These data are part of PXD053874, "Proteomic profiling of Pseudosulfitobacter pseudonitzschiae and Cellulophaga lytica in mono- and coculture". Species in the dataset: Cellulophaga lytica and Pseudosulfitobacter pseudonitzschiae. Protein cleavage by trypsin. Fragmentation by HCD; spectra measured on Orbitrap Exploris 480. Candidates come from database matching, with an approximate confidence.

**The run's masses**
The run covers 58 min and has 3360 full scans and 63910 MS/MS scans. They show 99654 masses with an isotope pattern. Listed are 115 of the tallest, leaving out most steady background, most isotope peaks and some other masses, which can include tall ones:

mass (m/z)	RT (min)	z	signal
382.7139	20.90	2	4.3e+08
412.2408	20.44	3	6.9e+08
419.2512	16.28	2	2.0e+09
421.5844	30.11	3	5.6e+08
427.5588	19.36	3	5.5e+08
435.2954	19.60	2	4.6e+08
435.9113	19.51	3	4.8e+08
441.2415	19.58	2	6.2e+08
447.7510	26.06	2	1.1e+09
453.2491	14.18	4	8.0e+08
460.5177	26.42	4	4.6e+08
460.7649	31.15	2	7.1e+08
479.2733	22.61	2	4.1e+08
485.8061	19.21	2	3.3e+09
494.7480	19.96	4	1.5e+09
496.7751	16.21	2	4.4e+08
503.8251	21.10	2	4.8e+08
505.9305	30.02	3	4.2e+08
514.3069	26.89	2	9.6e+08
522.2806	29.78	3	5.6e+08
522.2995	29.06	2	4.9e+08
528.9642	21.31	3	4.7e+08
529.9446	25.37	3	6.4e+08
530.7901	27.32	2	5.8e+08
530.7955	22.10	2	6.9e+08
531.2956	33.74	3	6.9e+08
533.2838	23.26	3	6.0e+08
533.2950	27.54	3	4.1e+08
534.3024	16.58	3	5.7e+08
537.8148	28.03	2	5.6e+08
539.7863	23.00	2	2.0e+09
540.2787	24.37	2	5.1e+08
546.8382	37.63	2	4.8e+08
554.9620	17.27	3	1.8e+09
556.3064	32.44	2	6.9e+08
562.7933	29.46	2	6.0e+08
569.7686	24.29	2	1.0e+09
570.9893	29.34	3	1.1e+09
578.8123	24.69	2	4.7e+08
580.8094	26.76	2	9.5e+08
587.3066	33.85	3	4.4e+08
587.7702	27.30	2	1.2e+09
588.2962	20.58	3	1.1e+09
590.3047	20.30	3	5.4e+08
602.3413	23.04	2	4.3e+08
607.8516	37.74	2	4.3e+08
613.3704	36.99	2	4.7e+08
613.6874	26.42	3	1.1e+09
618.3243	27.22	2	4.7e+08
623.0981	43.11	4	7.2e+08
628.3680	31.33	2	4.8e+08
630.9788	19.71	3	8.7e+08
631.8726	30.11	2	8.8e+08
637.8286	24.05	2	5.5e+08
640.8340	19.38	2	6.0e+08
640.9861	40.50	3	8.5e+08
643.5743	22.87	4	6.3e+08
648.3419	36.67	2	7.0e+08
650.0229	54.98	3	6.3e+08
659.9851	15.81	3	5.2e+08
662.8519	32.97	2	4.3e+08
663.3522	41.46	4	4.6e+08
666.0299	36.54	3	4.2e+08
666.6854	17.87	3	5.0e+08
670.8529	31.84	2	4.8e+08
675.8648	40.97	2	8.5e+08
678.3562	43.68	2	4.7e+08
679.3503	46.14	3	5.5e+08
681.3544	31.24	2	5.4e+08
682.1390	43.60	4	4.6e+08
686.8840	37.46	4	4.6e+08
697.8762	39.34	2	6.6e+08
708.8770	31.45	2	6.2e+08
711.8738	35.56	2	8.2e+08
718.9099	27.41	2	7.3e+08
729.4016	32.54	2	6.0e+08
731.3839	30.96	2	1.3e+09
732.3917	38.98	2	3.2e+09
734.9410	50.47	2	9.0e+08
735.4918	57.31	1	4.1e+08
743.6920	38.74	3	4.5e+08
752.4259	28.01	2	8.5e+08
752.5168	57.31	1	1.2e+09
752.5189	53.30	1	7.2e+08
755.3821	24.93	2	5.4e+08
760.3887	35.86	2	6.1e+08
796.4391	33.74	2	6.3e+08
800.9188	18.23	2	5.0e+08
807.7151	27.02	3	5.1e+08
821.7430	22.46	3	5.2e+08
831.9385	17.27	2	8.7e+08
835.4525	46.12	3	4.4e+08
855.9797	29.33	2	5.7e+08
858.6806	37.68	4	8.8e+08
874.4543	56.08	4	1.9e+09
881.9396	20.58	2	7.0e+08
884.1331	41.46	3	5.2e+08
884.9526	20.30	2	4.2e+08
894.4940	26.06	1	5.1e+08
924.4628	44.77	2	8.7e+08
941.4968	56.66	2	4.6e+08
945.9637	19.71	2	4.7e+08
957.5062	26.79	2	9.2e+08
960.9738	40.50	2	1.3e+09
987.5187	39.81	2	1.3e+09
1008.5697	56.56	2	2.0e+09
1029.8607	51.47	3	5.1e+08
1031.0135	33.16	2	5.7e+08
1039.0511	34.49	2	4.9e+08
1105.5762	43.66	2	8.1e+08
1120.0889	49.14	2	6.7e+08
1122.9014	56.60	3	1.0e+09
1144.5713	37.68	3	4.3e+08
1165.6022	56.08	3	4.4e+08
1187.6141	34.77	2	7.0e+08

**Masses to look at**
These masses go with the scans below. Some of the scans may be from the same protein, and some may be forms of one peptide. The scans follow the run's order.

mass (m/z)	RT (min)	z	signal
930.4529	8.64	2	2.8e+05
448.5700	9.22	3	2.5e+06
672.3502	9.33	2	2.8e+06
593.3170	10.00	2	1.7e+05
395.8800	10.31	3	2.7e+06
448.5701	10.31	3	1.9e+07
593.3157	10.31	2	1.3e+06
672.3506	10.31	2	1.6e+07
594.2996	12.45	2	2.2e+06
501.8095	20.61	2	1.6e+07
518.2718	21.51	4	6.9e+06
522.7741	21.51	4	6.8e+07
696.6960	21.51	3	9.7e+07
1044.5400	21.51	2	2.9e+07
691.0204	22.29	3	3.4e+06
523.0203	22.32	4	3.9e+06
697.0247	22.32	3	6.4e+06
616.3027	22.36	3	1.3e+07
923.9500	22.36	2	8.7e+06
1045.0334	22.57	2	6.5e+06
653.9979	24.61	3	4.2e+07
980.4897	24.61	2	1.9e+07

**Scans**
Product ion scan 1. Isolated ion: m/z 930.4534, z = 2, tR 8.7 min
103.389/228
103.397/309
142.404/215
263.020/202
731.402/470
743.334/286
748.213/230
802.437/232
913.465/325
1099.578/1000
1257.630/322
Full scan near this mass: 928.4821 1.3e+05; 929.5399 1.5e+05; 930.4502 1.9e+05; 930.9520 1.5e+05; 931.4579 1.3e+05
Labelled peaks: 731.402 [y6+] | 802.437 [y7+ +A] | 1099.578 [y10+ +PAE] | 1257.630 [y12+ +SA] | 913.465 [y8-H2O+] | 743.334 [b10-H2O+]
Proposed sequence: AGSGSATASAPAEAPKEETK
Posterior probability: 0.60
Next best: another sequence or form (0.40)

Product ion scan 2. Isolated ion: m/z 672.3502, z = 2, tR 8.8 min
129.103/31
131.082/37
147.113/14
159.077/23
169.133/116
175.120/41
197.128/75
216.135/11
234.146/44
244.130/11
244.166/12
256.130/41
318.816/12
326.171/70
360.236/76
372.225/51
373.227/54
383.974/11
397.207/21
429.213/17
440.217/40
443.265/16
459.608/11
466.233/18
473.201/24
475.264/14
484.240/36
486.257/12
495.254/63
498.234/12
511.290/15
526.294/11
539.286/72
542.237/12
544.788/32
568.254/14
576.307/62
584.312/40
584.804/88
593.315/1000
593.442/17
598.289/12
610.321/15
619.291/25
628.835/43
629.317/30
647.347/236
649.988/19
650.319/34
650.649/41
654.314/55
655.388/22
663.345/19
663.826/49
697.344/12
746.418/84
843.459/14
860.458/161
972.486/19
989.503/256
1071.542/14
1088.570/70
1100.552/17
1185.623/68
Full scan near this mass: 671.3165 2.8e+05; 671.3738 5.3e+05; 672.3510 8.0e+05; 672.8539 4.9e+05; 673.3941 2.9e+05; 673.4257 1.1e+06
Labelled peaks: 175.120 [y1+ +R] | 360.236 [y3+ +GK] | 475.264 [y4+ +D] | 576.307 [y5+ +T] | 647.347 [y6+ +A] | 746.418 [y7+ +V] | 860.458 [y8+ +N] | 989.503 [y9+ +E] | 495.254 [y9++] | 1088.570 [y10+ +V] | 544.788 [y10++] | 1185.623 [y11+ +P] | 593.315 [y11++] | 628.835 [y12++ +A] | 159.077 [b2+ +SA] | 256.130 [b3+ +P] | 484.240 [b5+ +VE] | 598.289 [b6+ +N] | 697.344 [b7+ +V] | 972.486 [y9-NH3+] | 1071.542 [y10-NH3+] | 584.312 [y11-H2O++] | 584.804 [y11-NH3++] | 466.233 [b5-H2O+] | 131.082 [a2+] | 663.345 [prec-H2O++] | 169.133 [PV-CO internal] | 197.128 [PV internal] | 326.171 [PVE internal] | 397.207 [APVE internal] | 440.217 [PVEN internal] | 539.286 [PVENV internal] | 610.321 [PVENVA internal]
Proposed sequence: SAPVENVATDGKR
Posterior probability: 0.99

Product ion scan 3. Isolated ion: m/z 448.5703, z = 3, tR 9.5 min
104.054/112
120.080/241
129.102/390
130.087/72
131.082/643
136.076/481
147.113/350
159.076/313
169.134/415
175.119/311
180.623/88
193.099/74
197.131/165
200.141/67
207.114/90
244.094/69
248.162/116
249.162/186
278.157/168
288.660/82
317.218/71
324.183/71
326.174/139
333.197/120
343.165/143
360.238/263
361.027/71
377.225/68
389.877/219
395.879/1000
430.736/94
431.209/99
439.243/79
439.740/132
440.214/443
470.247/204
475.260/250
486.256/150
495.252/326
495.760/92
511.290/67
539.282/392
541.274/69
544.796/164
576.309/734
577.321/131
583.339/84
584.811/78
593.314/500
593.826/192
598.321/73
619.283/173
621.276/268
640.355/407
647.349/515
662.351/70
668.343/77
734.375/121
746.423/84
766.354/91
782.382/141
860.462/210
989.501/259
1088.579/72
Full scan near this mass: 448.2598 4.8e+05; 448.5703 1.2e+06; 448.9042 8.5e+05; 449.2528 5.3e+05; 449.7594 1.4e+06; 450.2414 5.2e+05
Same neutral mass as scan 2, in a different charge state. The peaks in common include that scan's y6+, y7+, y8+, y9+, y9++, y10+, y10++ and y11++.
Labelled peaks: 175.119 [y1+ +R] | 360.238 [y3+ +GK] | 180.623 [y3++] | 475.260 [y4+ +D] | 576.309 [y5+ +T] | 288.660 [y5++] | 647.349 [y6+ +A] | 324.183 [y6++] | 746.423 [y7+ +V] | 860.462 [y8+ +N] | 430.736 [y8++] | 989.501 [y9+ +E] | 495.252 [y9++] | 1088.579 [y10+ +V] | 544.796 [y10++] | 593.314 [y11++ +P] | 395.879 [y11+++] | 159.076 [b2+ +SA] | 486.256 [y9-H2O++] | 584.811 [y11-NH3++] | 131.082 [a2+] | 326.174 [PVE internal] | 343.165 [VEN internal] | 440.214 [PVEN internal] | 539.282 [PVENV internal]
Proposed sequence: SAPVENVATDGKR
Posterior probability: 0.99

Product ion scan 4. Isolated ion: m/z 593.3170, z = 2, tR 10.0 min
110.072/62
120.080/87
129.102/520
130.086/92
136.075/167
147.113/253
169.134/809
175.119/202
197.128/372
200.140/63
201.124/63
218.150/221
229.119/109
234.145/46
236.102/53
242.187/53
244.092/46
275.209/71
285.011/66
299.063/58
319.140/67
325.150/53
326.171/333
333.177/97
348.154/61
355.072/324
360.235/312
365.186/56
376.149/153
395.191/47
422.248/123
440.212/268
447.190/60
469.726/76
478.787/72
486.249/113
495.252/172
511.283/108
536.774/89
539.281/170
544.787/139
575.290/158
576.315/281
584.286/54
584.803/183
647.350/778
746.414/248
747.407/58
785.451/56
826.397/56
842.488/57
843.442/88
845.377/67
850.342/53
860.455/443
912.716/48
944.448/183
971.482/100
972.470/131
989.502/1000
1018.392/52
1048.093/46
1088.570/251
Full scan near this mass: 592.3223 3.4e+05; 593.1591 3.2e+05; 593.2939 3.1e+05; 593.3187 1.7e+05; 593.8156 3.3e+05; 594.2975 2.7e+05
Relative to scan 2, this peptide measures about 158.07 Da lighter. Shared peaks include scan 2's y5+, y6+, y7+, y8+, y9+, y9++, y10+ and y10++. Shifted by that mass: that scan's b5+ to 326.171 (b3+ here), b6+ to 440.212 (b4+ here), b7+ to 539.281 (b5+ here).
Labelled peaks: 175.119 [y1+ +R] | 360.235 [y3+ +GK] | 576.315 [y5+ +TD] | 647.350 [y6+ +A] | 746.414 [y7+ +V] | 860.455 [y8+ +N] | 989.502 [y9+ +E] | 495.252 [y9++] | 1088.570 [y10+ +V] | 544.787 [y10++] | 197.128 [b2+ +PV] | 326.171 [b3+ +E] | 440.212 [b4+ +N] | 539.281 [b5+ +V] | 826.397 [b8+ +ATD] | 843.442 [y8-NH3+] | 971.482 [y9-H2O+] | 972.470 [y9-NH3+] | 486.249 [y9-H2O++] | 169.134 [a2+] | 584.803 [prec-NH3++] | 201.124 [VE-CO internal] | 229.119 [VE internal] | 244.092 [EN internal]
Proposed sequence: PVENVATDGKR
Posterior probability: 0.99

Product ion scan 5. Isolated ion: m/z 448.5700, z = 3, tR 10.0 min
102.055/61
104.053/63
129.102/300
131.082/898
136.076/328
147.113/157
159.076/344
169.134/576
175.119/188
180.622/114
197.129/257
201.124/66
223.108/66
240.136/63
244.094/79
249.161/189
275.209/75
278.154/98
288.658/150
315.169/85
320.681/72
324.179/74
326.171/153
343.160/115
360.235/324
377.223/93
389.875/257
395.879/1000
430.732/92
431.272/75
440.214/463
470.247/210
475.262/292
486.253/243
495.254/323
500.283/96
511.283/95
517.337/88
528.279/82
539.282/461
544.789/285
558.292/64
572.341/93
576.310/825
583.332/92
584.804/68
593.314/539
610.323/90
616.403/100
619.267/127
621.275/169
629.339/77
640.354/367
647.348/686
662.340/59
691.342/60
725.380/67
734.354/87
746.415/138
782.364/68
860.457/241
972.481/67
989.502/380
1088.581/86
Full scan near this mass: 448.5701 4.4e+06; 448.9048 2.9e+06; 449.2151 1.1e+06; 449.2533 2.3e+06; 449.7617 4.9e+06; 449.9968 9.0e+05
Same precursor as scan 3. The peaks in common include that scan's y7+, y8+, y8++, y9+, y9++, y10++, y11++ and y11+++.
Labelled peaks: 175.119 [y1+ +R] | 360.235 [y3+ +GK] | 180.622 [y3++] | 475.262 [y4+ +D] | 576.310 [y5+ +T] | 288.658 [y5++] | 647.348 [y6+ +A] | 324.179 [y6++] | 746.415 [y7+ +V] | 860.457 [y8+ +N] | 430.732 [y8++] | 989.502 [y9+ +E] | 495.254 [y9++] | 544.789 [y10++ +V] | 593.314 [y11++ +P] | 395.879 [y11+++] | 159.076 [b2+ +SA] | 629.339 [y6-H2O+] | 315.169 [y6-H2O++] | 972.481 [y9-NH3+] | 486.253 [y9-H2O++] | 584.804 [y11-NH3++] | 131.082 [a2+] | 169.134 [PV-CO internal] | 197.129 [PV internal] | 244.094 [EN internal] | 326.171 [PVE internal] | 343.160 [VEN internal] | 440.214 [PVEN internal] | 539.282 [PVENV internal] | 610.323 [PVENVA internal] | 102.055 [imm(E)]
Proposed sequence: SAPVENVATDGKR
Posterior probability: 0.99

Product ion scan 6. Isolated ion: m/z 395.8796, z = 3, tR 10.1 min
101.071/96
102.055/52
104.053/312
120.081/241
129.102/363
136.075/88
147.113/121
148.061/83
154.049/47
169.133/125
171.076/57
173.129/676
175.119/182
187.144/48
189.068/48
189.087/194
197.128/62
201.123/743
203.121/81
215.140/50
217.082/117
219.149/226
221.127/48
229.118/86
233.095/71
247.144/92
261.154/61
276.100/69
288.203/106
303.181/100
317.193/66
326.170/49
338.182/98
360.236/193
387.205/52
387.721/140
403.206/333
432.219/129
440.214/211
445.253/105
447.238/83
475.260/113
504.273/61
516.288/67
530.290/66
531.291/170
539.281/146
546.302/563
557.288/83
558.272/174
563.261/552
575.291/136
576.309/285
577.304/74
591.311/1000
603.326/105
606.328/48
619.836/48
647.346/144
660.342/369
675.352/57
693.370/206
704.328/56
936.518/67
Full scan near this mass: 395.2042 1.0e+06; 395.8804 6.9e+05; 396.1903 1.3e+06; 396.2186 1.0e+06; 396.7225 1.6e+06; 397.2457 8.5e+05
Same neutral mass as scan 4, in a different charge state and at about the same time. Shared peaks include scan 4's b2+, b3+, b4+, b5+, y1+, y3+, y5+ and y6+.
Labelled peaks: 175.119 [y1+ +R] | 360.236 [y3+ +GK] | 475.260 [y4+ +D] | 576.309 [y5+ +T] | 647.346 [y6+ +A] | 197.128 [b2+ +PV] | 326.170 [b3+ +E] | 440.214 [b4+ +N] | 539.281 [b5+ +V] | 169.133 [a2+] | 102.055 [imm(E)]
Proposed sequence: PVENVATDGKR
Posterior probability: 0.99

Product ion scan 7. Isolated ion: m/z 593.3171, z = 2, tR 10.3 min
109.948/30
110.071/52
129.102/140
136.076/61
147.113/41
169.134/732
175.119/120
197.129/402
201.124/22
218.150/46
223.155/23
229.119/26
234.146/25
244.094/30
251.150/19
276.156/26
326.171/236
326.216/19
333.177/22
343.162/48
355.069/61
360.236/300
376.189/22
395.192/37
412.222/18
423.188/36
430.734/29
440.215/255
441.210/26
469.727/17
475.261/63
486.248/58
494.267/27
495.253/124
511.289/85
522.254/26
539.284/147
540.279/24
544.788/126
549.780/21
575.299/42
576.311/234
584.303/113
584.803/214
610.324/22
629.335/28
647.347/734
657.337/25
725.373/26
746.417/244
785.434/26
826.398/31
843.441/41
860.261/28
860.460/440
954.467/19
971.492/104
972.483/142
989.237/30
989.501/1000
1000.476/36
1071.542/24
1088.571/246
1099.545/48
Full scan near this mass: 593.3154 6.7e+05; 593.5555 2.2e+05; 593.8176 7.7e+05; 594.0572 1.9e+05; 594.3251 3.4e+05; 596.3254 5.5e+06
The same precursor as scan 4 and at about the same time. The peaks in common include scan 4's y5+, y6+, y7+, y8+, y9+, y9++, y10+ and y10++.
Labelled peaks: 175.119 [y1+ +R] | 360.236 [y3+ +GK] | 475.261 [y4+ +D] | 576.311 [y5+ +T] | 647.347 [y6+ +A] | 746.417 [y7+ +V] | 860.460 [y8+ +N] | 430.734 [y8++] | 989.501 [y9+ +E] | 495.253 [y9++] | 1088.571 [y10+ +V] | 544.788 [y10++] | 197.129 [b2+ +PV] | 326.171 [b3+ +E] | 440.215 [b4+ +N] | 539.284 [b5+ +V] | 610.324 [b6+ +A] | 826.398 [b8+ +TD] | 629.335 [y6-H2O+] | 843.441 [y8-NH3+] | 971.492 [y9-H2O+] | 972.483 [y9-NH3+] | 486.248 [y9-H2O++] | 1071.542 [y10-NH3+] | 423.188 [b4-NH3+] | 522.254 [b5-NH3+] | 169.134 [a2+] | 412.222 [a4+] | 511.289 [a5+] | 584.803 [prec-NH3++] | 201.124 [VE-CO internal] | 229.119 [VE internal] | 244.094 [EN internal] | 343.162 [VEN internal]
Proposed sequence: PVENVATDGKR
Posterior probability: 0.99

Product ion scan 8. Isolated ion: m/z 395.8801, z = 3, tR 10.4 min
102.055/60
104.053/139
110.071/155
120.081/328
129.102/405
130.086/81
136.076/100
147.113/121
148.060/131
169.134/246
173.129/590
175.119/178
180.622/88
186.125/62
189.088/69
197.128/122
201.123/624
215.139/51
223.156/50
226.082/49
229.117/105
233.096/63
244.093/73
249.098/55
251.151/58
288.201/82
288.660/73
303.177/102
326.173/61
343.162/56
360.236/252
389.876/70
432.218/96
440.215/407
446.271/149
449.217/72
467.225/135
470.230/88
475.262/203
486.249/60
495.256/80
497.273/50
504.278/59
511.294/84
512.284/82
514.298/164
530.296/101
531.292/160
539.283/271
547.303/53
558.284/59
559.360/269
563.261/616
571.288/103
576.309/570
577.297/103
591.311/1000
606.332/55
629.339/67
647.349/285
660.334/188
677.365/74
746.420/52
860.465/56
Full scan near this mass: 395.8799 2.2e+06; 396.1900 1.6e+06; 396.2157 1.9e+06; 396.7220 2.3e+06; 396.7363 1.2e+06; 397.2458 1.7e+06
Same neutral mass as scan 4, at another charge and at about the same time. Recurring here: scan 4's b5+, y1+, y3+, y5+, y6+, y7+, y8+ and y9++.
Labelled peaks: 175.119 [y1+ +R] | 360.236 [y3+ +GK] | 180.622 [y3++] | 475.262 [y4+ +D] | 576.309 [y5+ +T] | 288.660 [y5++] | 647.349 [y6+ +A] | 746.420 [y7+ +V] | 860.465 [y8+ +N] | 495.256 [y9++ +E] | 197.128 [b2+ +PV] | 326.173 [b3+ +E] | 440.215 [b4+ +N] | 539.283 [b5+ +V] | 629.339 [y6-H2O+] | 486.249 [y9-H2O++] | 169.134 [a2+] | 389.876 [prec-H2O+++] | 343.162 [VEN internal] | 102.055 [imm(E)]
Proposed sequence: PVENVATDGKR
Posterior probability: 0.99

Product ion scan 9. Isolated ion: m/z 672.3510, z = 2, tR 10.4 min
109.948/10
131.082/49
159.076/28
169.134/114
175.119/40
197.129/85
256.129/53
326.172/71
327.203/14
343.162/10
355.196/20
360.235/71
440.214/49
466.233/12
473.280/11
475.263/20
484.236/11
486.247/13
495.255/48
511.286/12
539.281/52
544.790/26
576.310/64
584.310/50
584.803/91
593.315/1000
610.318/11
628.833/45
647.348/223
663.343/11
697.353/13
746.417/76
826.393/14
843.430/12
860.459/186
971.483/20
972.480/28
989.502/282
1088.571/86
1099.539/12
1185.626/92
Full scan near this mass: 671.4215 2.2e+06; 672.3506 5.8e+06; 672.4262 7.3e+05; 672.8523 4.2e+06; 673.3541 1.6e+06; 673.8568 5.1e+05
The same neutral mass as scan 5, in a different charge state and at about the same time. The peaks in common include scan 5's y5+, y6+, y7+, y8+, y9+, y9++, y10++ and y11++.
Labelled peaks: 175.119 [y1+ +R] | 360.235 [y3+ +GK] | 475.263 [y4+ +D] | 576.310 [y5+ +T] | 647.348 [y6+ +A] | 746.417 [y7+ +V] | 860.459 [y8+ +N] | 989.502 [y9+ +E] | 495.255 [y9++] | 1088.571 [y10+ +V] | 544.790 [y10++] | 1185.626 [y11+ +P] | 593.315 [y11++] | 628.833 [y12++ +A] | 159.076 [b2+ +SA] | 256.129 [b3+ +P] | 355.196 [b4+ +V] | 484.236 [b5+ +E] | 697.353 [b7+ +NV] | 843.430 [y8-NH3+] | 971.483 [y9-H2O+] | 972.480 [y9-NH3+] | 486.247 [y9-H2O++] | 584.310 [y11-H2O++] | 584.803 [y11-NH3++] | 466.233 [b5-H2O+] | 131.082 [a2+] | 327.203 [a4+] | 663.343 [prec-H2O++] | 169.134 [PV-CO internal] | 197.129 [PV internal] | 326.172 [PVE internal] | 343.162 [VEN internal] | 440.214 [PVEN internal] | 539.281 [PVENV internal] | 610.318 [PVENVA internal]
Proposed sequence: SAPVENVATDGKR
Posterior probability: 0.99

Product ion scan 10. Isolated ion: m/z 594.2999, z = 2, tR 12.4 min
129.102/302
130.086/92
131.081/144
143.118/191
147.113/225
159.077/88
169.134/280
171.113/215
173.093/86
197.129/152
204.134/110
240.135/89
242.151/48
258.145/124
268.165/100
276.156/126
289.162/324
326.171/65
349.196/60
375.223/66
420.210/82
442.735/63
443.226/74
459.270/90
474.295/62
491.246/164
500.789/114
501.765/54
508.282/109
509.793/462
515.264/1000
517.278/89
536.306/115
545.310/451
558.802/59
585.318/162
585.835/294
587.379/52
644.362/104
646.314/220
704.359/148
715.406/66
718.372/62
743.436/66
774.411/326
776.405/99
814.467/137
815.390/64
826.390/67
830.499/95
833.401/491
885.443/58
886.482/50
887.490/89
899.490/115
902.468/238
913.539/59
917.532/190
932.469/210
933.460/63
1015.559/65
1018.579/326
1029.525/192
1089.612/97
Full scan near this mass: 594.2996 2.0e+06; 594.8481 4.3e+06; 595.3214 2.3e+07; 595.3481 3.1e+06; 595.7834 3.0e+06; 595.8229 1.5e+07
Relative to scan 2, this peptide measures about 156.10 Da lighter. Recurring here: scan 2's b2+. Shifted by that mass: scan 2's y3+ to 204.134 (y2+ here), y5+ to 420.210 (y4+ here), y6+ to 491.246 (y5+ here), y8+ to 704.359 (y7+ here), y9+ to 833.401 (y8+ here).
Labelled peaks: 147.113 [y1+ +K] | 204.134 [y2+ +G] | 420.210 [y4+ +TD] | 491.246 [y5+ +A] | 704.359 [y7+ +NV] | 833.401 [y8+ +E] | 932.469 [y9+ +V] | 1029.525 [y10+ +P] | 515.264 [y10++] | 159.077 [b2+ +SA] | 129.102 [y1-H2O+] | 130.086 [y1-NH3+] | 815.390 [y8-H2O+] | 131.081 [a2+] | 268.165 [APV internal] | 326.171 [PVE internal]
Proposed sequence: SAPVENVATDGK
Posterior probability: 0.99
Probable co-eluting peptide: VATSDKIVVEK (2+, m/z 594.85): 171.113 [b2+] | 276.156 [y2+] | 375.223 [y3+] | 474.295 [y4+] | 587.379 [y5+] | 814.467 [b8+] | 830.499 [y7+] | 913.539 [b9+] | 917.532 [y8+] | 1018.579 [y9+] | 1089.612 [y10+]

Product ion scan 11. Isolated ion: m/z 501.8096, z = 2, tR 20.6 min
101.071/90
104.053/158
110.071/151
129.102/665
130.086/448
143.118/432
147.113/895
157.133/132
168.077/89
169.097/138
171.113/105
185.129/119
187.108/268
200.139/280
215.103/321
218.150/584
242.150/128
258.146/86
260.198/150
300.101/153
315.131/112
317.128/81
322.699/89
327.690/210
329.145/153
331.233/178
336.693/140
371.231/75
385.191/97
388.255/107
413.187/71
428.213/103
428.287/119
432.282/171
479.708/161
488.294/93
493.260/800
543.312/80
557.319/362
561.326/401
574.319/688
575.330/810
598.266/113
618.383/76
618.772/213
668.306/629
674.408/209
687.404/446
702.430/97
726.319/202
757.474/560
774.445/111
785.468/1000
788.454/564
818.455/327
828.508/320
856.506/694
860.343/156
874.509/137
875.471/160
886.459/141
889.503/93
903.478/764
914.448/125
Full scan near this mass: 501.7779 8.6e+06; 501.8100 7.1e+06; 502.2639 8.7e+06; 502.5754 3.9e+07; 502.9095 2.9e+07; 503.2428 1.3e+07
Labelled peaks: 147.113 [y1+ +K] | 218.150 [y2+ +A] | 331.233 [y3+ +L] | 428.287 [y4+ +P] | 488.294 [b4+] | 575.330 [b5+ +S] | 336.693 [b6++ +P] | 785.468 [b7+ +L] | 856.506 [b8+ +A] | 129.102 [y1-H2O+] | 130.086 [y1-NH3+] | 200.139 [y2-H2O+] | 828.508 [y8-H2O+] | 557.319 [b5-H2O+] | 327.690 [b6-H2O++] | 757.474 [a7+]
Proposed sequence: RIFASPLAK
Posterior probability: 0.99
Probable co-eluting peptide: VDNIETLAK (2+, m/z 501.78): 215.103 [b2+] | 329.145 [b3+] | 432.282 [y4+] | 561.326 [y5+] | 674.408 [y6+] | 788.454 [y7+] | 903.478 [y8+]

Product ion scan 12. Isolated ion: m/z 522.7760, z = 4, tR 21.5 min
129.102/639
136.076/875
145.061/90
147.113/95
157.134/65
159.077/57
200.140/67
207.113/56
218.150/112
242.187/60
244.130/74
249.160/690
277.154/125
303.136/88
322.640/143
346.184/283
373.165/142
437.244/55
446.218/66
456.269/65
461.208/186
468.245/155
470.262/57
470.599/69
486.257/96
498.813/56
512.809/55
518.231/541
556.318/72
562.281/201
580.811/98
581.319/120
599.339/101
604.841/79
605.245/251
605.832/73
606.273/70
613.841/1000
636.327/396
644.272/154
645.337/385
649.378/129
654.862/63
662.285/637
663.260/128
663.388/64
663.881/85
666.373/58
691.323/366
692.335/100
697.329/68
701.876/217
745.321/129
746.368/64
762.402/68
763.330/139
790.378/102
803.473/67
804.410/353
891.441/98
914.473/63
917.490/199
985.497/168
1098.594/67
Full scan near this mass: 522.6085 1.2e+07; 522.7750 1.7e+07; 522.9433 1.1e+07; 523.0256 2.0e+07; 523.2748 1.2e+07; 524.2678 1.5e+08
Labelled peaks: 346.184 [y3+ +NGR] | 461.208 [y4+ +D] | 518.231 [y5+ +G] | 303.136 [y6++ +S] | 662.285 [y7+ +G] | 763.330 [y8+ +T] | 242.187 [b2+ +KI] | 456.269 [b9++] | 512.809 [b10++ +L] | 556.318 [b11++ +S] | 613.841 [b12++ +D] | 644.272 [y7-H2O+] | 322.640 [y7-H2O++] | 745.321 [y8-H2O+] | 373.165 [y8-H2O++] | 604.841 [b12-H2O++] | 654.862 [b13-NH3++]
Proposed sequence: KIAADKGINLSDVTGSGDNGR
Posterior probability: 0.99
Probable co-eluting peptide: YIEDKLIETNEAK (3+, m/z 522.61): 147.113 [y1+] | 218.150 [y2+] | 277.154 [b2+] | 562.281 [y5+] | 691.323 [y6+] | 762.402 [b6+] | 804.410 [y7+] | 917.490 [y8+]

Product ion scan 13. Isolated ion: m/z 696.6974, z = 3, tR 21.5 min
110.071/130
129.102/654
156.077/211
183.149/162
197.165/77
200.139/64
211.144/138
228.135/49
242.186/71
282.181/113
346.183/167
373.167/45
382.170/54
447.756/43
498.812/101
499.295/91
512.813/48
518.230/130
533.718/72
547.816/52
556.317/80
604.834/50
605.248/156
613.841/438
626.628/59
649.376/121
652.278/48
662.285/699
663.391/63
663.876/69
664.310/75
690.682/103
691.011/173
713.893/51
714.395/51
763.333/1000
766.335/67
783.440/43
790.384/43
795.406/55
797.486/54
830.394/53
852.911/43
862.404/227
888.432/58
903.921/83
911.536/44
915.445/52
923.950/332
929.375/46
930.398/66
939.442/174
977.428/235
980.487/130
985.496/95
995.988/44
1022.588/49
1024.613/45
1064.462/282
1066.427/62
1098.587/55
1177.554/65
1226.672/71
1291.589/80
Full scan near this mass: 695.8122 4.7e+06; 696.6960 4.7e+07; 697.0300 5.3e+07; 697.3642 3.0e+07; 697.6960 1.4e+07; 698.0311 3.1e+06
Same neutral mass as scan 12, in a different charge state and at about the same time. Recurring here: that scan's b2+, b10++, b12++, y3+, y5+, y7+ and y8+.
Labelled peaks: 346.183 [y3+ +NGR] | 518.230 [y5+ +GD] | 662.285 [y7+ +GS] | 763.333 [y8+ +T] | 382.170 [y8++] | 862.404 [y9+ +V] | 977.428 [y10+ +D] | 1064.462 [y11+ +S] | 1177.554 [y12+ +L] | 1291.589 [y13+ +N] | 795.406 [y16++ +KGI] | 852.911 [y17++ +D] | 888.432 [y18++ +A] | 923.950 [y19++ +A] | 980.487 [y20++ +I] | 242.186 [b2+ +KI] | 499.295 [b5+ +AAD] | 797.486 [b8+ +KGI] | 911.536 [b9+ +N] | 1024.613 [b10+ +L] | 512.813 [b10++] | 1226.672 [b12+ +SD] | 613.841 [b12++] | 713.893 [b14++ +VT] | 373.167 [y8-H2O++] | 915.445 [y19-NH3++] | 447.756 [b9-NH3++] | 547.816 [b11-NH3++] | 604.834 [b12-H2O++] | 690.682 [prec-H2O+++] | 691.011 [prec-NH3+++] | 200.139 [IN-CO internal] | 228.135 [IN internal] | 714.395 [b14++ 13C]
Proposed sequence: KIAADKGINLSDVTGSGDNGR
Posterior probability: 0.99

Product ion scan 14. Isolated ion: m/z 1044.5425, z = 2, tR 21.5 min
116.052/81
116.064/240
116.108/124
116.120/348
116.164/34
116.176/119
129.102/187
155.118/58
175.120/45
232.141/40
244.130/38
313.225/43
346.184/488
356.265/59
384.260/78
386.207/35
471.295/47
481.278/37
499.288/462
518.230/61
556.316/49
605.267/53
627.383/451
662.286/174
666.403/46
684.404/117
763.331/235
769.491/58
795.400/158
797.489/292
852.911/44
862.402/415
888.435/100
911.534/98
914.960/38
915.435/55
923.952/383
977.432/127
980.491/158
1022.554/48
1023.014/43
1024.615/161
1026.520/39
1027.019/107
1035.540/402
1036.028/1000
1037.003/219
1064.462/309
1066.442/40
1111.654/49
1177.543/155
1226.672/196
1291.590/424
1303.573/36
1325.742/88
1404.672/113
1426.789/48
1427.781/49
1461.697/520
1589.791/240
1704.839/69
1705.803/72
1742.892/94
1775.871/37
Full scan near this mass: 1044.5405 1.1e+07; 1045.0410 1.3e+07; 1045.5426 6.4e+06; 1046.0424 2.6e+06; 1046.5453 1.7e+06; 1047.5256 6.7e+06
Same neutral mass as scan 13, at another charge and at about the same time. Recurring here: that scan's y11+, y12+, y13+, y16++, y17++, y18++, y19++ and y20++.
Labelled peaks: 175.120 [y1+ +R] | 232.141 [y2+ +G] | 346.184 [y3+ +N] | 518.230 [y5+ +GD] | 605.267 [y6+ +S] | 662.286 [y7+ +G] | 763.331 [y8+ +T] | 862.402 [y9+ +V] | 977.432 [y10+ +D] | 1064.462 [y11+ +S] | 1177.543 [y12+ +L] | 1291.590 [y13+ +N] | 1404.672 [y14+ +I] | 1461.697 [y15+ +G] | 1589.791 [y16+ +K] | 795.400 [y16++] | 852.911 [y17++ +D] | 1775.871 [y18+ +A] | 888.435 [y18++] | 923.952 [y19++ +A] | 980.491 [y20++ +I] | 313.225 [b3+ +KIA] | 384.260 [b4+ +A] | 499.288 [b5+ +D] | 627.383 [b6+ +K] | 684.404 [b7+ +G] | 797.489 [b8+ +I] | 911.534 [b9+ +N] | 1024.615 [b10+ +L] | 1111.654 [b11+ +S] | 1226.672 [b12+ +D] | 1325.742 [b13+ +V] | 1426.789 [b14+ +T] | 1742.892 [b18+] | 915.435 [y19-NH3++] | 481.278 [b5-H2O+] | 356.265 [a4+] | 471.295 [a5+] | 769.491 [a8+] | 1035.540 [prec-H2O++] | 1036.028 [prec-NH3++] | 244.130 [DK internal] | 386.207 [AADK internal] | 1427.781 [b14+ 13C]
Proposed sequence: KIAADKGINLSDVTGSGDNGR
Posterior probability: 0.99

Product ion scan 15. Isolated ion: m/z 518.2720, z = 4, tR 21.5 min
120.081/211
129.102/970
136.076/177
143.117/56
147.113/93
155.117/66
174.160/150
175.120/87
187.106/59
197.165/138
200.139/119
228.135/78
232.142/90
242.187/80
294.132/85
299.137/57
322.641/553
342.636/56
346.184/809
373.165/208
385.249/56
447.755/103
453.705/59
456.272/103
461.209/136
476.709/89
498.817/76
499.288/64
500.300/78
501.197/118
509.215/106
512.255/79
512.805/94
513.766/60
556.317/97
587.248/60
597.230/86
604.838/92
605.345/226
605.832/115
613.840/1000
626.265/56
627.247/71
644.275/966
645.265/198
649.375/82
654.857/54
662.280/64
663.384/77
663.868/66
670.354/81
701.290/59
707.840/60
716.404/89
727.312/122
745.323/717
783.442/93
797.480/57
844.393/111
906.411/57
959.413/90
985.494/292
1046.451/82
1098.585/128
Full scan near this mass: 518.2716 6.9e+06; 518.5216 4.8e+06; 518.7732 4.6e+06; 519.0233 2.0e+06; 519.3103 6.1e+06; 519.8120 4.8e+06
Relative to scan 13, this peptide measures about 18.01 Da lighter. The peaks in common include scan 13's b2+, b5+, b8+, b10++, b12++ and y3+. Moved by the same mass, divided by the ion's charge: scan 13's y7+ to 644.275, y8+ to 745.323, y8++ to 373.165, y9+ to 844.393, y10+ to 959.413.
Labelled peaks: 175.120 [y1+ +R] | 232.142 [y2+ +G] | 346.184 [y3+ +N] | 461.209 [y4+ +D] | 587.248 [y6+ +S[-18.0106]G] | 294.132 [y6++] | 644.275 [y7+ +G] | 322.641 [y7++] | 745.323 [y8+ +T] | 373.165 [y8++] | 844.393 [y9+ +V] | 959.413 [y10+ +D] | 1046.451 [y11+ +S] | 242.187 [b2+ +KI] | 499.288 [b5+ +AAD] | 797.480 [b8+ +KGI] | 456.272 [b9++ +N] | 512.805 [b10++ +L] | 613.840 [b12++ +SD] | 663.384 [b13++ +V] | 501.197 [y5-NH3+] | 626.265 [y7-H2O+] | 627.247 [y7-NH3+] | 727.312 [y8-H2O+] | 447.755 [b9-NH3++] | 604.838 [b12-H2O++] | 654.857 [b13-NH3++] | 513.766 [prec-H2O++++] | 200.139 [IN-CO internal] | 228.135 [IN internal]
Proposed sequence: KIAADKGINLSDVTGS[-18.0106]GDNGR
Posterior probability: 0.85
Next best: another sequence or form (0.15)

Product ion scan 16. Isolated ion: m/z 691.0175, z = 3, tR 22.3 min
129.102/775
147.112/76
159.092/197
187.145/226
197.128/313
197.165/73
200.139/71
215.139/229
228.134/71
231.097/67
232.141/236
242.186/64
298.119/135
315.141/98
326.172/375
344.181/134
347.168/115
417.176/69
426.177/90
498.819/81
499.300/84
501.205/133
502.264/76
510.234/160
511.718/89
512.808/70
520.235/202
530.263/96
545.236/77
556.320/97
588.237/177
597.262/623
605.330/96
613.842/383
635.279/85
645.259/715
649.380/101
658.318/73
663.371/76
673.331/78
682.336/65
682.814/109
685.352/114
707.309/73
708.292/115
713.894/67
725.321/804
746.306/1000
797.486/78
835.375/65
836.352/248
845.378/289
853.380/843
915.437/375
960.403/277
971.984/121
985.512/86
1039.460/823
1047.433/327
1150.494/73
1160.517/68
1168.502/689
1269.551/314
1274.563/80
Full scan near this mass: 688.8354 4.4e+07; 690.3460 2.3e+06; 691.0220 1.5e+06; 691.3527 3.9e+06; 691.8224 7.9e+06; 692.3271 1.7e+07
Compared with scan 13, the neutral mass is about 17.04 Da lighter. The peaks in common include scan 13's b2+, b8+, b10++, b12++ and b14++. Shifted by that mass: that scan's y7+ to 645.259, y8+ to 746.306, y9+ to 845.378, y10+ to 960.403, y11+ to 1047.433.
Labelled peaks: 232.141 [y2+ +GR] | 501.205 [y5+ +GDN[-17.0265]] | 588.237 [y6+ +S] | 645.259 [y7+ +G] | 746.306 [y8+ +T] | 845.378 [y9+ +V] | 960.403 [y10+ +D] | 1047.433 [y11+ +S] | 1160.517 [y12+ +L] | 1274.563 [y13+ +N] | 915.437 [y19++] | 971.984 [y20++ +I] | 242.186 [b2+ +KI] | 797.486 [b8+] | 512.808 [b10++ +NL] | 556.320 [b11++ +S] | 613.842 [b12++ +D] | 663.371 [b13++ +V] | 713.894 [b14++ +T] | 426.177 [y4-H2O+] | 605.330 [b12-NH3++]
Proposed sequence: KIAADKGINLSDVTGSGDN[-17.0265]GR
Posterior probability: 0.70
Next best: another sequence or form (0.30)

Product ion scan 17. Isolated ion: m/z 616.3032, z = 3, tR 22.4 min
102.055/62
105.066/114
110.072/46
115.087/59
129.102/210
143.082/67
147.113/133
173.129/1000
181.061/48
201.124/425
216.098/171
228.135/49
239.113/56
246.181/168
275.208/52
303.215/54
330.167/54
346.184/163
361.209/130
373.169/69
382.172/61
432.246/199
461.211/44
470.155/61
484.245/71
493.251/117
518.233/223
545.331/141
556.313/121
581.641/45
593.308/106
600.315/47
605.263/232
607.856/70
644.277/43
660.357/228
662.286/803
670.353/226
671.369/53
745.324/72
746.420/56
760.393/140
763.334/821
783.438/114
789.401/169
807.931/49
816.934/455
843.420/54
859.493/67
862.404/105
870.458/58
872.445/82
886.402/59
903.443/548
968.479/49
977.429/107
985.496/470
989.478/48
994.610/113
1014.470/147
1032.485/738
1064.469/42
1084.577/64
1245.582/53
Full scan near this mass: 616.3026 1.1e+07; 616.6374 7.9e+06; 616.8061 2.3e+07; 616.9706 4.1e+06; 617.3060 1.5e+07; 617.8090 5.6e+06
Relative to scan 13, the neutral mass is about 241.18 Da lighter. Shared peaks include scan 13's y3+, y5+, y7+, y8+, y8++, y9+, y10+ and y11+. Moved by the same mass, divided by the ion's charge: scan 13's b8+ to 556.313 (b6+ here), b9+ to 670.353 (b7+ here), b10+ to 783.438 (b8+ here), b12+ to 985.496 (b10+ here), b12++ to 493.251 (b10++ here).
Labelled peaks: 346.184 [y3+ +NGR] | 461.211 [y4+ +D] | 518.233 [y5+ +G] | 605.263 [y6+ +S] | 662.286 [y7+ +G] | 763.334 [y8+ +T] | 382.172 [y8++] | 862.404 [y9+ +V] | 977.429 [y10+ +D] | 1064.469 [y11+ +S] | 143.082 [b2+ +AA] | 556.313 [b6+] | 670.353 [b7+ +N] | 783.438 [b8+ +L] | 985.496 [b10+ +SD] | 493.251 [b10++] | 593.308 [b12++ +VT] | 644.277 [y7-H2O+] | 745.324 [y8-H2O+] | 373.169 [y8-H2O++] | 968.479 [b10-NH3+] | 484.245 [b10-H2O++] | 115.087 [a2+] | 173.129 [LS-CO internal] | 201.124 [LS internal] | 228.135 [IN internal]
Proposed sequence: AADKGINLSDVTGSGDNGR
Posterior probability: 0.99

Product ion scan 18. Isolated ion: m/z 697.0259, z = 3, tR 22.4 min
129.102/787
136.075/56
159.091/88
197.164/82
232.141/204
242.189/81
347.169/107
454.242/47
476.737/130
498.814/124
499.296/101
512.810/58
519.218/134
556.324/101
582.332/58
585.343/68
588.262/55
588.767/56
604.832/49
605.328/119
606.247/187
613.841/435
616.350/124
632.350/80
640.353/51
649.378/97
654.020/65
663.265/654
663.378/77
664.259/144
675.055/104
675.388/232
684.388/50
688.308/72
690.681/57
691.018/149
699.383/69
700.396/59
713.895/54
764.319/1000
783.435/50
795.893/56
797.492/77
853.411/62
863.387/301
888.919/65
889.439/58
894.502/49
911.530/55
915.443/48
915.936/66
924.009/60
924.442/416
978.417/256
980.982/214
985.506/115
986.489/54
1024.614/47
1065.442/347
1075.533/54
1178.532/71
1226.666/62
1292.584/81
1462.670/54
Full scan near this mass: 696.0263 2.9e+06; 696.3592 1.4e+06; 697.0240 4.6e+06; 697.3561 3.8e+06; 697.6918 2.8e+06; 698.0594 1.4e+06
Compared with scan 12, the neutral mass is about 0.98 Da heavier. The peaks in common include that scan's b2+, b10++, b11++ and b12++. Moved by the same mass: scan 12's y3+ to 347.169, y5+ to 519.218, y7+ to 663.265, y8+ to 764.319.
Labelled peaks: 232.141 [y2+ +GR] | 347.169 [y3+ +N[+0.9840]] | 519.218 [y5+ +GD] | 606.247 [y6+ +S] | 663.265 [y7+ +G] | 764.319 [y8+ +T] | 863.387 [y9+ +V] | 978.417 [y10+ +D] | 1065.442 [y11+ +S] | 1178.532 [y12+ +L] | 1292.584 [y13+ +N] | 1462.670 [y15+ +GI] | 795.893 [y16++ +K] | 853.411 [y17++ +D] | 888.919 [y18++ +A] | 924.442 [y19++ +A] | 980.982 [y20++ +I] | 242.189 [b2+ +KI] | 499.296 [b5+ +AAD] | 797.492 [b8+ +KGI] | 911.530 [b9+ +N] | 1024.614 [b10+ +L] | 512.810 [b10++] | 556.324 [b11++ +S] | 1226.666 [b12+ +D] | 613.841 [b12++] | 663.378 [b13++ +V] | 713.895 [b14++ +T] | 915.443 [y19-H2O++] | 915.936 [y19-NH3++] | 894.502 [b9-NH3+] | 604.832 [b12-H2O++] | 605.328 [b12-NH3++] | 691.018 [prec-H2O+++]
Proposed sequence: KIAADKGINLSDVTGSGDN[+0.9840]GR
Posterior probability: 0.99

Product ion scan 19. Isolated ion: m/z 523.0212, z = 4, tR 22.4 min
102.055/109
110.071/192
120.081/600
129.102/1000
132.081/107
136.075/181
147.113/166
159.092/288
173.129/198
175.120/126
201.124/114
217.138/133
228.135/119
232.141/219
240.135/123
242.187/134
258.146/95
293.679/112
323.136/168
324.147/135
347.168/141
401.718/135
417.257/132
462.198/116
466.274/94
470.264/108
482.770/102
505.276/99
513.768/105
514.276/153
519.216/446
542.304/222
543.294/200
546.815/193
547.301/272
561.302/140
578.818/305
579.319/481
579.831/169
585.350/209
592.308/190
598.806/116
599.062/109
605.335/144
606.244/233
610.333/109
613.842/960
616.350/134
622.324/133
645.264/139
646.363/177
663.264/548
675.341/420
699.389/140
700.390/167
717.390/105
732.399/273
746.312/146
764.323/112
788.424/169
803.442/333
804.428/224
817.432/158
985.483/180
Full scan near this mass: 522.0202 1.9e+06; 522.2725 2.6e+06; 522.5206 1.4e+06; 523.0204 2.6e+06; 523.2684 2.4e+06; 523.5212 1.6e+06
Same neutral mass as scan 18, in a different charge state and at about the same time. The peaks in common include scan 18's b2+, b12++, y2+, y3+, y5+, y6+, y7+ and y8+.
Labelled peaks: 175.120 [y1+ +R] | 232.141 [y2+ +G] | 347.168 [y3+ +N[+0.9840]] | 462.198 [y4+ +D] | 519.216 [y5+ +G] | 606.244 [y6+ +S] | 663.264 [y7+ +G] | 764.323 [y8+ +T] | 242.187 [b2+ +KI] | 613.842 [b12++] | 543.294 [b17+++] | 645.264 [y7-H2O+] | 323.136 [y7-H2O++] | 746.312 [y8-H2O+] | 605.335 [b12-NH3++] | 240.135 [VTG-H2O internal] | 258.146 [VTG internal]
Proposed sequence: KIAADKGINLSDVTGSGDN[+0.9840]GR
Posterior probability: 0.98

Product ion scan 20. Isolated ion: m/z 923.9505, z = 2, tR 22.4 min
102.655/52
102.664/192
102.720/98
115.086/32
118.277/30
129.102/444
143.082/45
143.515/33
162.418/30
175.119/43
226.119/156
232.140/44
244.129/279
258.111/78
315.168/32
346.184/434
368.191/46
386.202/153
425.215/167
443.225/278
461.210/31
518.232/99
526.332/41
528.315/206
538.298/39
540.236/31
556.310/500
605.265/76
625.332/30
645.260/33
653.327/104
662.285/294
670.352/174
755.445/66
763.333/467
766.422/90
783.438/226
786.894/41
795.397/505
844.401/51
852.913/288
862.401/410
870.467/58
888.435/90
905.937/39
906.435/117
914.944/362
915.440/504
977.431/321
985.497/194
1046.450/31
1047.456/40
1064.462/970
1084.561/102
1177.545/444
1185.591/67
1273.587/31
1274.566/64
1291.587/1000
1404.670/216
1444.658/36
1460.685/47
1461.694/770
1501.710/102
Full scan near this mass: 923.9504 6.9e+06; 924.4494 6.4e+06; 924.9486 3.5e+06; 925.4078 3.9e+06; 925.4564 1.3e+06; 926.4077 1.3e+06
The same neutral mass as scan 17, in a different charge state and at about the same time. Recurring here: that scan's y4+, y5+, y6+, y7+, y8+, y9+, y10+ and y11+.
Labelled peaks: 175.119 [y1+ +R] | 232.140 [y2+ +G] | 346.184 [y3+ +N] | 461.210 [y4+ +D] | 518.232 [y5+ +G] | 605.265 [y6+ +S] | 662.285 [y7+ +G] | 763.333 [y8+ +T] | 862.401 [y9+ +V] | 977.431 [y10+ +D] | 1064.462 [y11+ +S] | 1177.545 [y12+ +L] | 1291.587 [y13+ +N] | 1404.670 [y14+ +I] | 1461.694 [y15+ +G] | 795.397 [y16++ +K] | 852.913 [y17++ +D] | 888.435 [y18++ +A] | 143.082 [b2+ +AA] | 258.111 [b3+ +D] | 386.202 [b4+ +K] | 443.225 [b5+ +G] | 556.310 [b6+ +I] | 670.352 [b7+ +N] | 783.438 [b8+ +L] | 870.467 [b9+ +S] | 985.497 [b10+ +D] | 1084.561 [b11+ +V] | 1501.710 [b16+] | 645.260 [y7-NH3+] | 1046.450 [y11-H2O+] | 1273.587 [y13-H2O+] | 1274.566 [y13-NH3+] | 1444.658 [y15-NH3+] | 368.191 [b4-H2O+] | 425.215 [b5-H2O+] | 538.298 [b6-H2O+] | 653.327 [b7-NH3+] | 115.086 [a2+] | 528.315 [a6+] | 755.445 [a8+] | 914.944 [prec-H2O++] | 915.440 [prec-NH3++] | 244.129 [DK internal] | 315.168 [ADK internal] | 1047.456 [y11-H2O+ 13C]
Proposed sequence: AADKGINLSDVTGSGDNGR
Posterior probability: 0.99

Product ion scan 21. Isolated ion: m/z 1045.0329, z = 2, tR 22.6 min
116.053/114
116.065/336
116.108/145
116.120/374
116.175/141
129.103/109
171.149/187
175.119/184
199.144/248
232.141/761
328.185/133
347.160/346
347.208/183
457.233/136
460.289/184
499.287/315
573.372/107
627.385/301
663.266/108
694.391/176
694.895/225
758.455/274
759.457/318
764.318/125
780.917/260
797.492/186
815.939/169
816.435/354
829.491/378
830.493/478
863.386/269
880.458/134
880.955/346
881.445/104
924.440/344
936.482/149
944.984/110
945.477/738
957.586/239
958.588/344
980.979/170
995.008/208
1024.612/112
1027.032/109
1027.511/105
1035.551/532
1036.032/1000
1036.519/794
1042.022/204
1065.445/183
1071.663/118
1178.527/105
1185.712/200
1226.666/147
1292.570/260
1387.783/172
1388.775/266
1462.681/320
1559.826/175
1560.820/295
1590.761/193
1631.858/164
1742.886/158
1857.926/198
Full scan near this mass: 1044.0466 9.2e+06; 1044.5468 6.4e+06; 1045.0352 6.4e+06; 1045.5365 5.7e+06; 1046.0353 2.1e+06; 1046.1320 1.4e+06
Same neutral mass as scan 19, in a different charge state and at about the same time. The peaks in common include scan 19's y1+, y2+, y7+ and y8+.
Labelled peaks: 175.119 [y1+ +R] | 232.141 [y2+ +G] | 663.266 [y7+] | 764.318 [y8+ +T] | 863.386 [y9+ +V] | 1065.445 [y11+ +SD] | 1178.527 [y12+ +L] | 1292.570 [y13+ +N] | 1462.681 [y15+ +GI] | 1590.761 [y16+ +K] | 924.440 [y19++ +AAD] | 980.979 [y20++ +I] | 499.287 [b5+] | 627.385 [b6+ +K] | 797.492 [b8+ +GI] | 1024.612 [b10+ +NL] | 1226.666 [b12+ +SD] | 1742.886 [b18+] | 1857.926 [b19+ +N[+0.9840]] | 1036.032 [prec-H2O++] | 1036.519 [prec-NH3++]
Proposed sequence: KIAADKGINLSDVTGSGDN[+0.9840]GR
Posterior probability: 0.99

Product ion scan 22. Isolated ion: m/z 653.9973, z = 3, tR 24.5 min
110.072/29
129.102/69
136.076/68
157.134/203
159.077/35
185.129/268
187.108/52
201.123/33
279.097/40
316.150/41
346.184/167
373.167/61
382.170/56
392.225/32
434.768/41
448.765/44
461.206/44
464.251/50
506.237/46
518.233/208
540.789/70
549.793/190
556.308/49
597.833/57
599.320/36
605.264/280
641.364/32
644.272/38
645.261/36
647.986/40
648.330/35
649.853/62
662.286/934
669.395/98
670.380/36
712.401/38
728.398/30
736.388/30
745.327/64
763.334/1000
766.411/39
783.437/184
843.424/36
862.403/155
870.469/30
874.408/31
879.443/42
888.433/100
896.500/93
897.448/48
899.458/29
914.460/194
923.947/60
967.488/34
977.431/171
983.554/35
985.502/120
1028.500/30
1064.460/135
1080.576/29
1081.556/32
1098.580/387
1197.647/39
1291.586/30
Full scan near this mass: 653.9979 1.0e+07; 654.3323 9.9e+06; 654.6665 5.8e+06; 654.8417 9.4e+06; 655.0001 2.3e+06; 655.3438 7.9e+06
Compared with scan 17, this peptide measures about 113.08 Da heavier. Recurring here: that scan's y5+, y6+, y7+, y8+, y8++, y9+, y10+ and y11+. Moved by the same mass, divided by the ion's charge: scan 17's b6+ to 669.395 (b7+ here), b7+ to 783.437 (b8+ here), b10+ to 1098.580 (b11+ here), b10++ to 549.793 (b11++ here), b12++ to 649.853 (b13++ here).
Labelled peaks: 346.184 [y3+ +NGR] | 461.206 [y4+ +D] | 518.233 [y5+ +G] | 605.264 [y6+ +S] | 662.286 [y7+ +G] | 763.334 [y8+ +T] | 382.170 [y8++] | 862.403 [y9+ +V] | 977.431 [y10+ +D] | 1064.460 [y11+ +S] | 1291.586 [y13+ +NL] | 888.433 [y18++] | 923.947 [y19++ +A] | 185.129 [b2+ +IA] | 556.308 [b6+] | 669.395 [b7+ +I] | 783.437 [b8+ +N] | 392.225 [b8++] | 448.765 [b9++ +L] | 983.554 [b10+ +S] | 1098.580 [b11+ +D] | 549.793 [b11++] | 1197.647 [b12+ +V] | 649.853 [b13++ +T] | 644.272 [y7-H2O+] | 645.261 [y7-NH3+] | 745.327 [y8-H2O+] | 373.167 [y8-H2O++] | 766.411 [b8-NH3+] | 1080.576 [b11-H2O+] | 1081.556 [b11-NH3+] | 540.789 [b11-H2O++] | 157.134 [a2+] | 159.077 [TG internal] | 201.123 [LS internal] | 316.150 [LSD internal]
Proposed sequence: IAADKGINLSDVTGSGDNGR
Posterior probability: 0.99

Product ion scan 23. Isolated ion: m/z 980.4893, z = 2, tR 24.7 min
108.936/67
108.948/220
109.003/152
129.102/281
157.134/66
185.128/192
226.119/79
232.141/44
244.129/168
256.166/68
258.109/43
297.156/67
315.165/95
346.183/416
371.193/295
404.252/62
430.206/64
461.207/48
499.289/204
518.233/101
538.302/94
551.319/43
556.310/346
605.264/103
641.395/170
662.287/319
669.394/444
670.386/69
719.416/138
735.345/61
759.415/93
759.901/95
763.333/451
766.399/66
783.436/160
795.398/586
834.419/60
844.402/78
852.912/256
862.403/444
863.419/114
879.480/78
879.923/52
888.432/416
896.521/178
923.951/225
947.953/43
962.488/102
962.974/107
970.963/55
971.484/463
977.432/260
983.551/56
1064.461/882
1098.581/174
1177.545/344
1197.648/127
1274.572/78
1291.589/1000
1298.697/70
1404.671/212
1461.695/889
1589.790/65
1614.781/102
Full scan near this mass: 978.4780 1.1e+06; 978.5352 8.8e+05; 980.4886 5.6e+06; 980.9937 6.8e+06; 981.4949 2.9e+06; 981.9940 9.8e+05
Same neutral mass as scan 22, in a different charge state and at about the same time. The peaks in common include that scan's y7+, y8+, y9+, y10+, y11+, y13+, y18++ and y19++.
Labelled peaks: 232.141 [y2+ +GR] | 346.183 [y3+ +N] | 461.207 [y4+ +D] | 518.233 [y5+ +G] | 605.264 [y6+ +S] | 662.287 [y7+ +G] | 763.333 [y8+ +T] | 862.403 [y9+ +V] | 977.432 [y10+ +D] | 1064.461 [y11+ +S] | 1177.545 [y12+ +L] | 1291.589 [y13+ +N] | 1404.671 [y14+ +I] | 1461.695 [y15+ +G] | 1589.790 [y16+ +K] | 795.398 [y16++] | 852.912 [y17++ +D] | 888.432 [y18++ +A] | 923.951 [y19++ +A] | 185.128 [b2+ +IA] | 256.166 [b3+ +A] | 371.193 [b4+ +D] | 499.289 [b5+ +K] | 556.310 [b6+ +G] | 669.394 [b7+ +I] | 783.436 [b8+ +N] | 896.521 [b9+ +L] | 983.551 [b10+ +S] | 1098.581 [b11+ +D] | 1197.648 [b12+ +V] | 1298.697 [b13+ +T] | 1274.572 [y13-NH3+] | 879.923 [y18-NH3++] | 538.302 [b6-H2O+] | 157.134 [a2+] | 641.395 [a7+] | 971.484 [prec-H2O++] | 244.129 [DK internal] | 258.109 [AAD internal] | 315.165 [ADK internal]
Proposed sequence: IAADKGINLSDVTGSGDNGR
Posterior probability: 0.99

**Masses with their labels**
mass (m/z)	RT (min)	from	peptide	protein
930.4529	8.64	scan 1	AGSGSATASAPAEAPKEETK (uncertain)	Dihydrolipoamide acetyltransferase component of pyruvate dehydrogenase complex (F0REB8), if the peptide is right
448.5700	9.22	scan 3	SAPVENVATDGKR	Dihydrolipoamide acetyltransferase component of pyruvate dehydrogenase complex (F0REB8)
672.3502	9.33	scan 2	SAPVENVATDGKR	Dihydrolipoamide acetyltransferase component of pyruvate dehydrogenase complex (F0REB8)
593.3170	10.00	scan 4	PVENVATDGKR	Dihydrolipoamide acetyltransferase component of pyruvate dehydrogenase complex (F0REB8)
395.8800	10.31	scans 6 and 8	PVENVATDGKR	Dihydrolipoamide acetyltransferase component of pyruvate dehydrogenase complex (F0REB8)
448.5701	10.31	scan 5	SAPVENVATDGKR	Dihydrolipoamide acetyltransferase component of pyruvate dehydrogenase complex (F0REB8)
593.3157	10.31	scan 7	PVENVATDGKR	Dihydrolipoamide acetyltransferase component of pyruvate dehydrogenase complex (F0REB8)
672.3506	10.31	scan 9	SAPVENVATDGKR	Dihydrolipoamide acetyltransferase component of pyruvate dehydrogenase complex (F0REB8)
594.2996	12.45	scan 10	SAPVENVATDGK	Dihydrolipoamide acetyltransferase component of pyruvate dehydrogenase complex (F0REB8)
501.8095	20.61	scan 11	RIFASPLAK	Dihydrolipoamide acetyltransferase component of pyruvate dehydrogenase complex (F0REB8)
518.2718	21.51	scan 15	KIAADKGINLSDVTGS[-18.0106]GDNGR	Dihydrolipoamide acetyltransferase component of pyruvate dehydrogenase complex (F0REB8)
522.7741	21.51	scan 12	KIAADKGINLSDVTGSGDNGR	Dihydrolipoamide acetyltransferase component of pyruvate dehydrogenase complex (F0REB8)
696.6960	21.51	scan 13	KIAADKGINLSDVTGSGDNGR	Dihydrolipoamide acetyltransferase component of pyruvate dehydrogenase complex (F0REB8)
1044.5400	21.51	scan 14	KIAADKGINLSDVTGSGDNGR	Dihydrolipoamide acetyltransferase component of pyruvate dehydrogenase complex (F0REB8)
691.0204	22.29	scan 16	KIAADKGINLSDVTGSGDN[-17.0265]GR (uncertain)	Dihydrolipoamide acetyltransferase component of pyruvate dehydrogenase complex (F0REB8), if the peptide is right
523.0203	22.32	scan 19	KIAADKGINLSDVTGSGDN[+0.9840]GR	Dihydrolipoamide acetyltransferase component of pyruvate dehydrogenase complex (F0REB8)
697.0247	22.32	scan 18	KIAADKGINLSDVTGSGDN[+0.9840]GR	Dihydrolipoamide acetyltransferase component of pyruvate dehydrogenase complex (F0REB8)
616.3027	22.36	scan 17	AADKGINLSDVTGSGDNGR	Dihydrolipoamide acetyltransferase component of pyruvate dehydrogenase complex (F0REB8)
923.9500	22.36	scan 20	AADKGINLSDVTGSGDNGR	Dihydrolipoamide acetyltransferase component of pyruvate dehydrogenase complex (F0REB8)
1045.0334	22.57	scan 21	KIAADKGINLSDVTGSGDN[+0.9840]GR	Dihydrolipoamide acetyltransferase component of pyruvate dehydrogenase complex (F0REB8)
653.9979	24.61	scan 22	IAADKGINLSDVTGSGDNGR	Dihydrolipoamide acetyltransferase component of pyruvate dehydrogenase complex (F0REB8)
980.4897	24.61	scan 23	IAADKGINLSDVTGSGDNGR	Dihydrolipoamide acetyltransferase component of pyruvate dehydrogenase complex (F0REB8)

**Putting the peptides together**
- Scans 2, 3, 4, 5, 6, 7, 8, 9, 10, 11, 12, 13, 14, 15, 17, 18, 19, 20, 21, 22 and 23: 7 peptides of Dihydrolipoamide acetyltransferase component of pyruvate dehydrogenase complex (Celly_2072, F0REB8). These scans cover residues 234-275 of its 541 residues. Scans 1 and 16 may belong here too.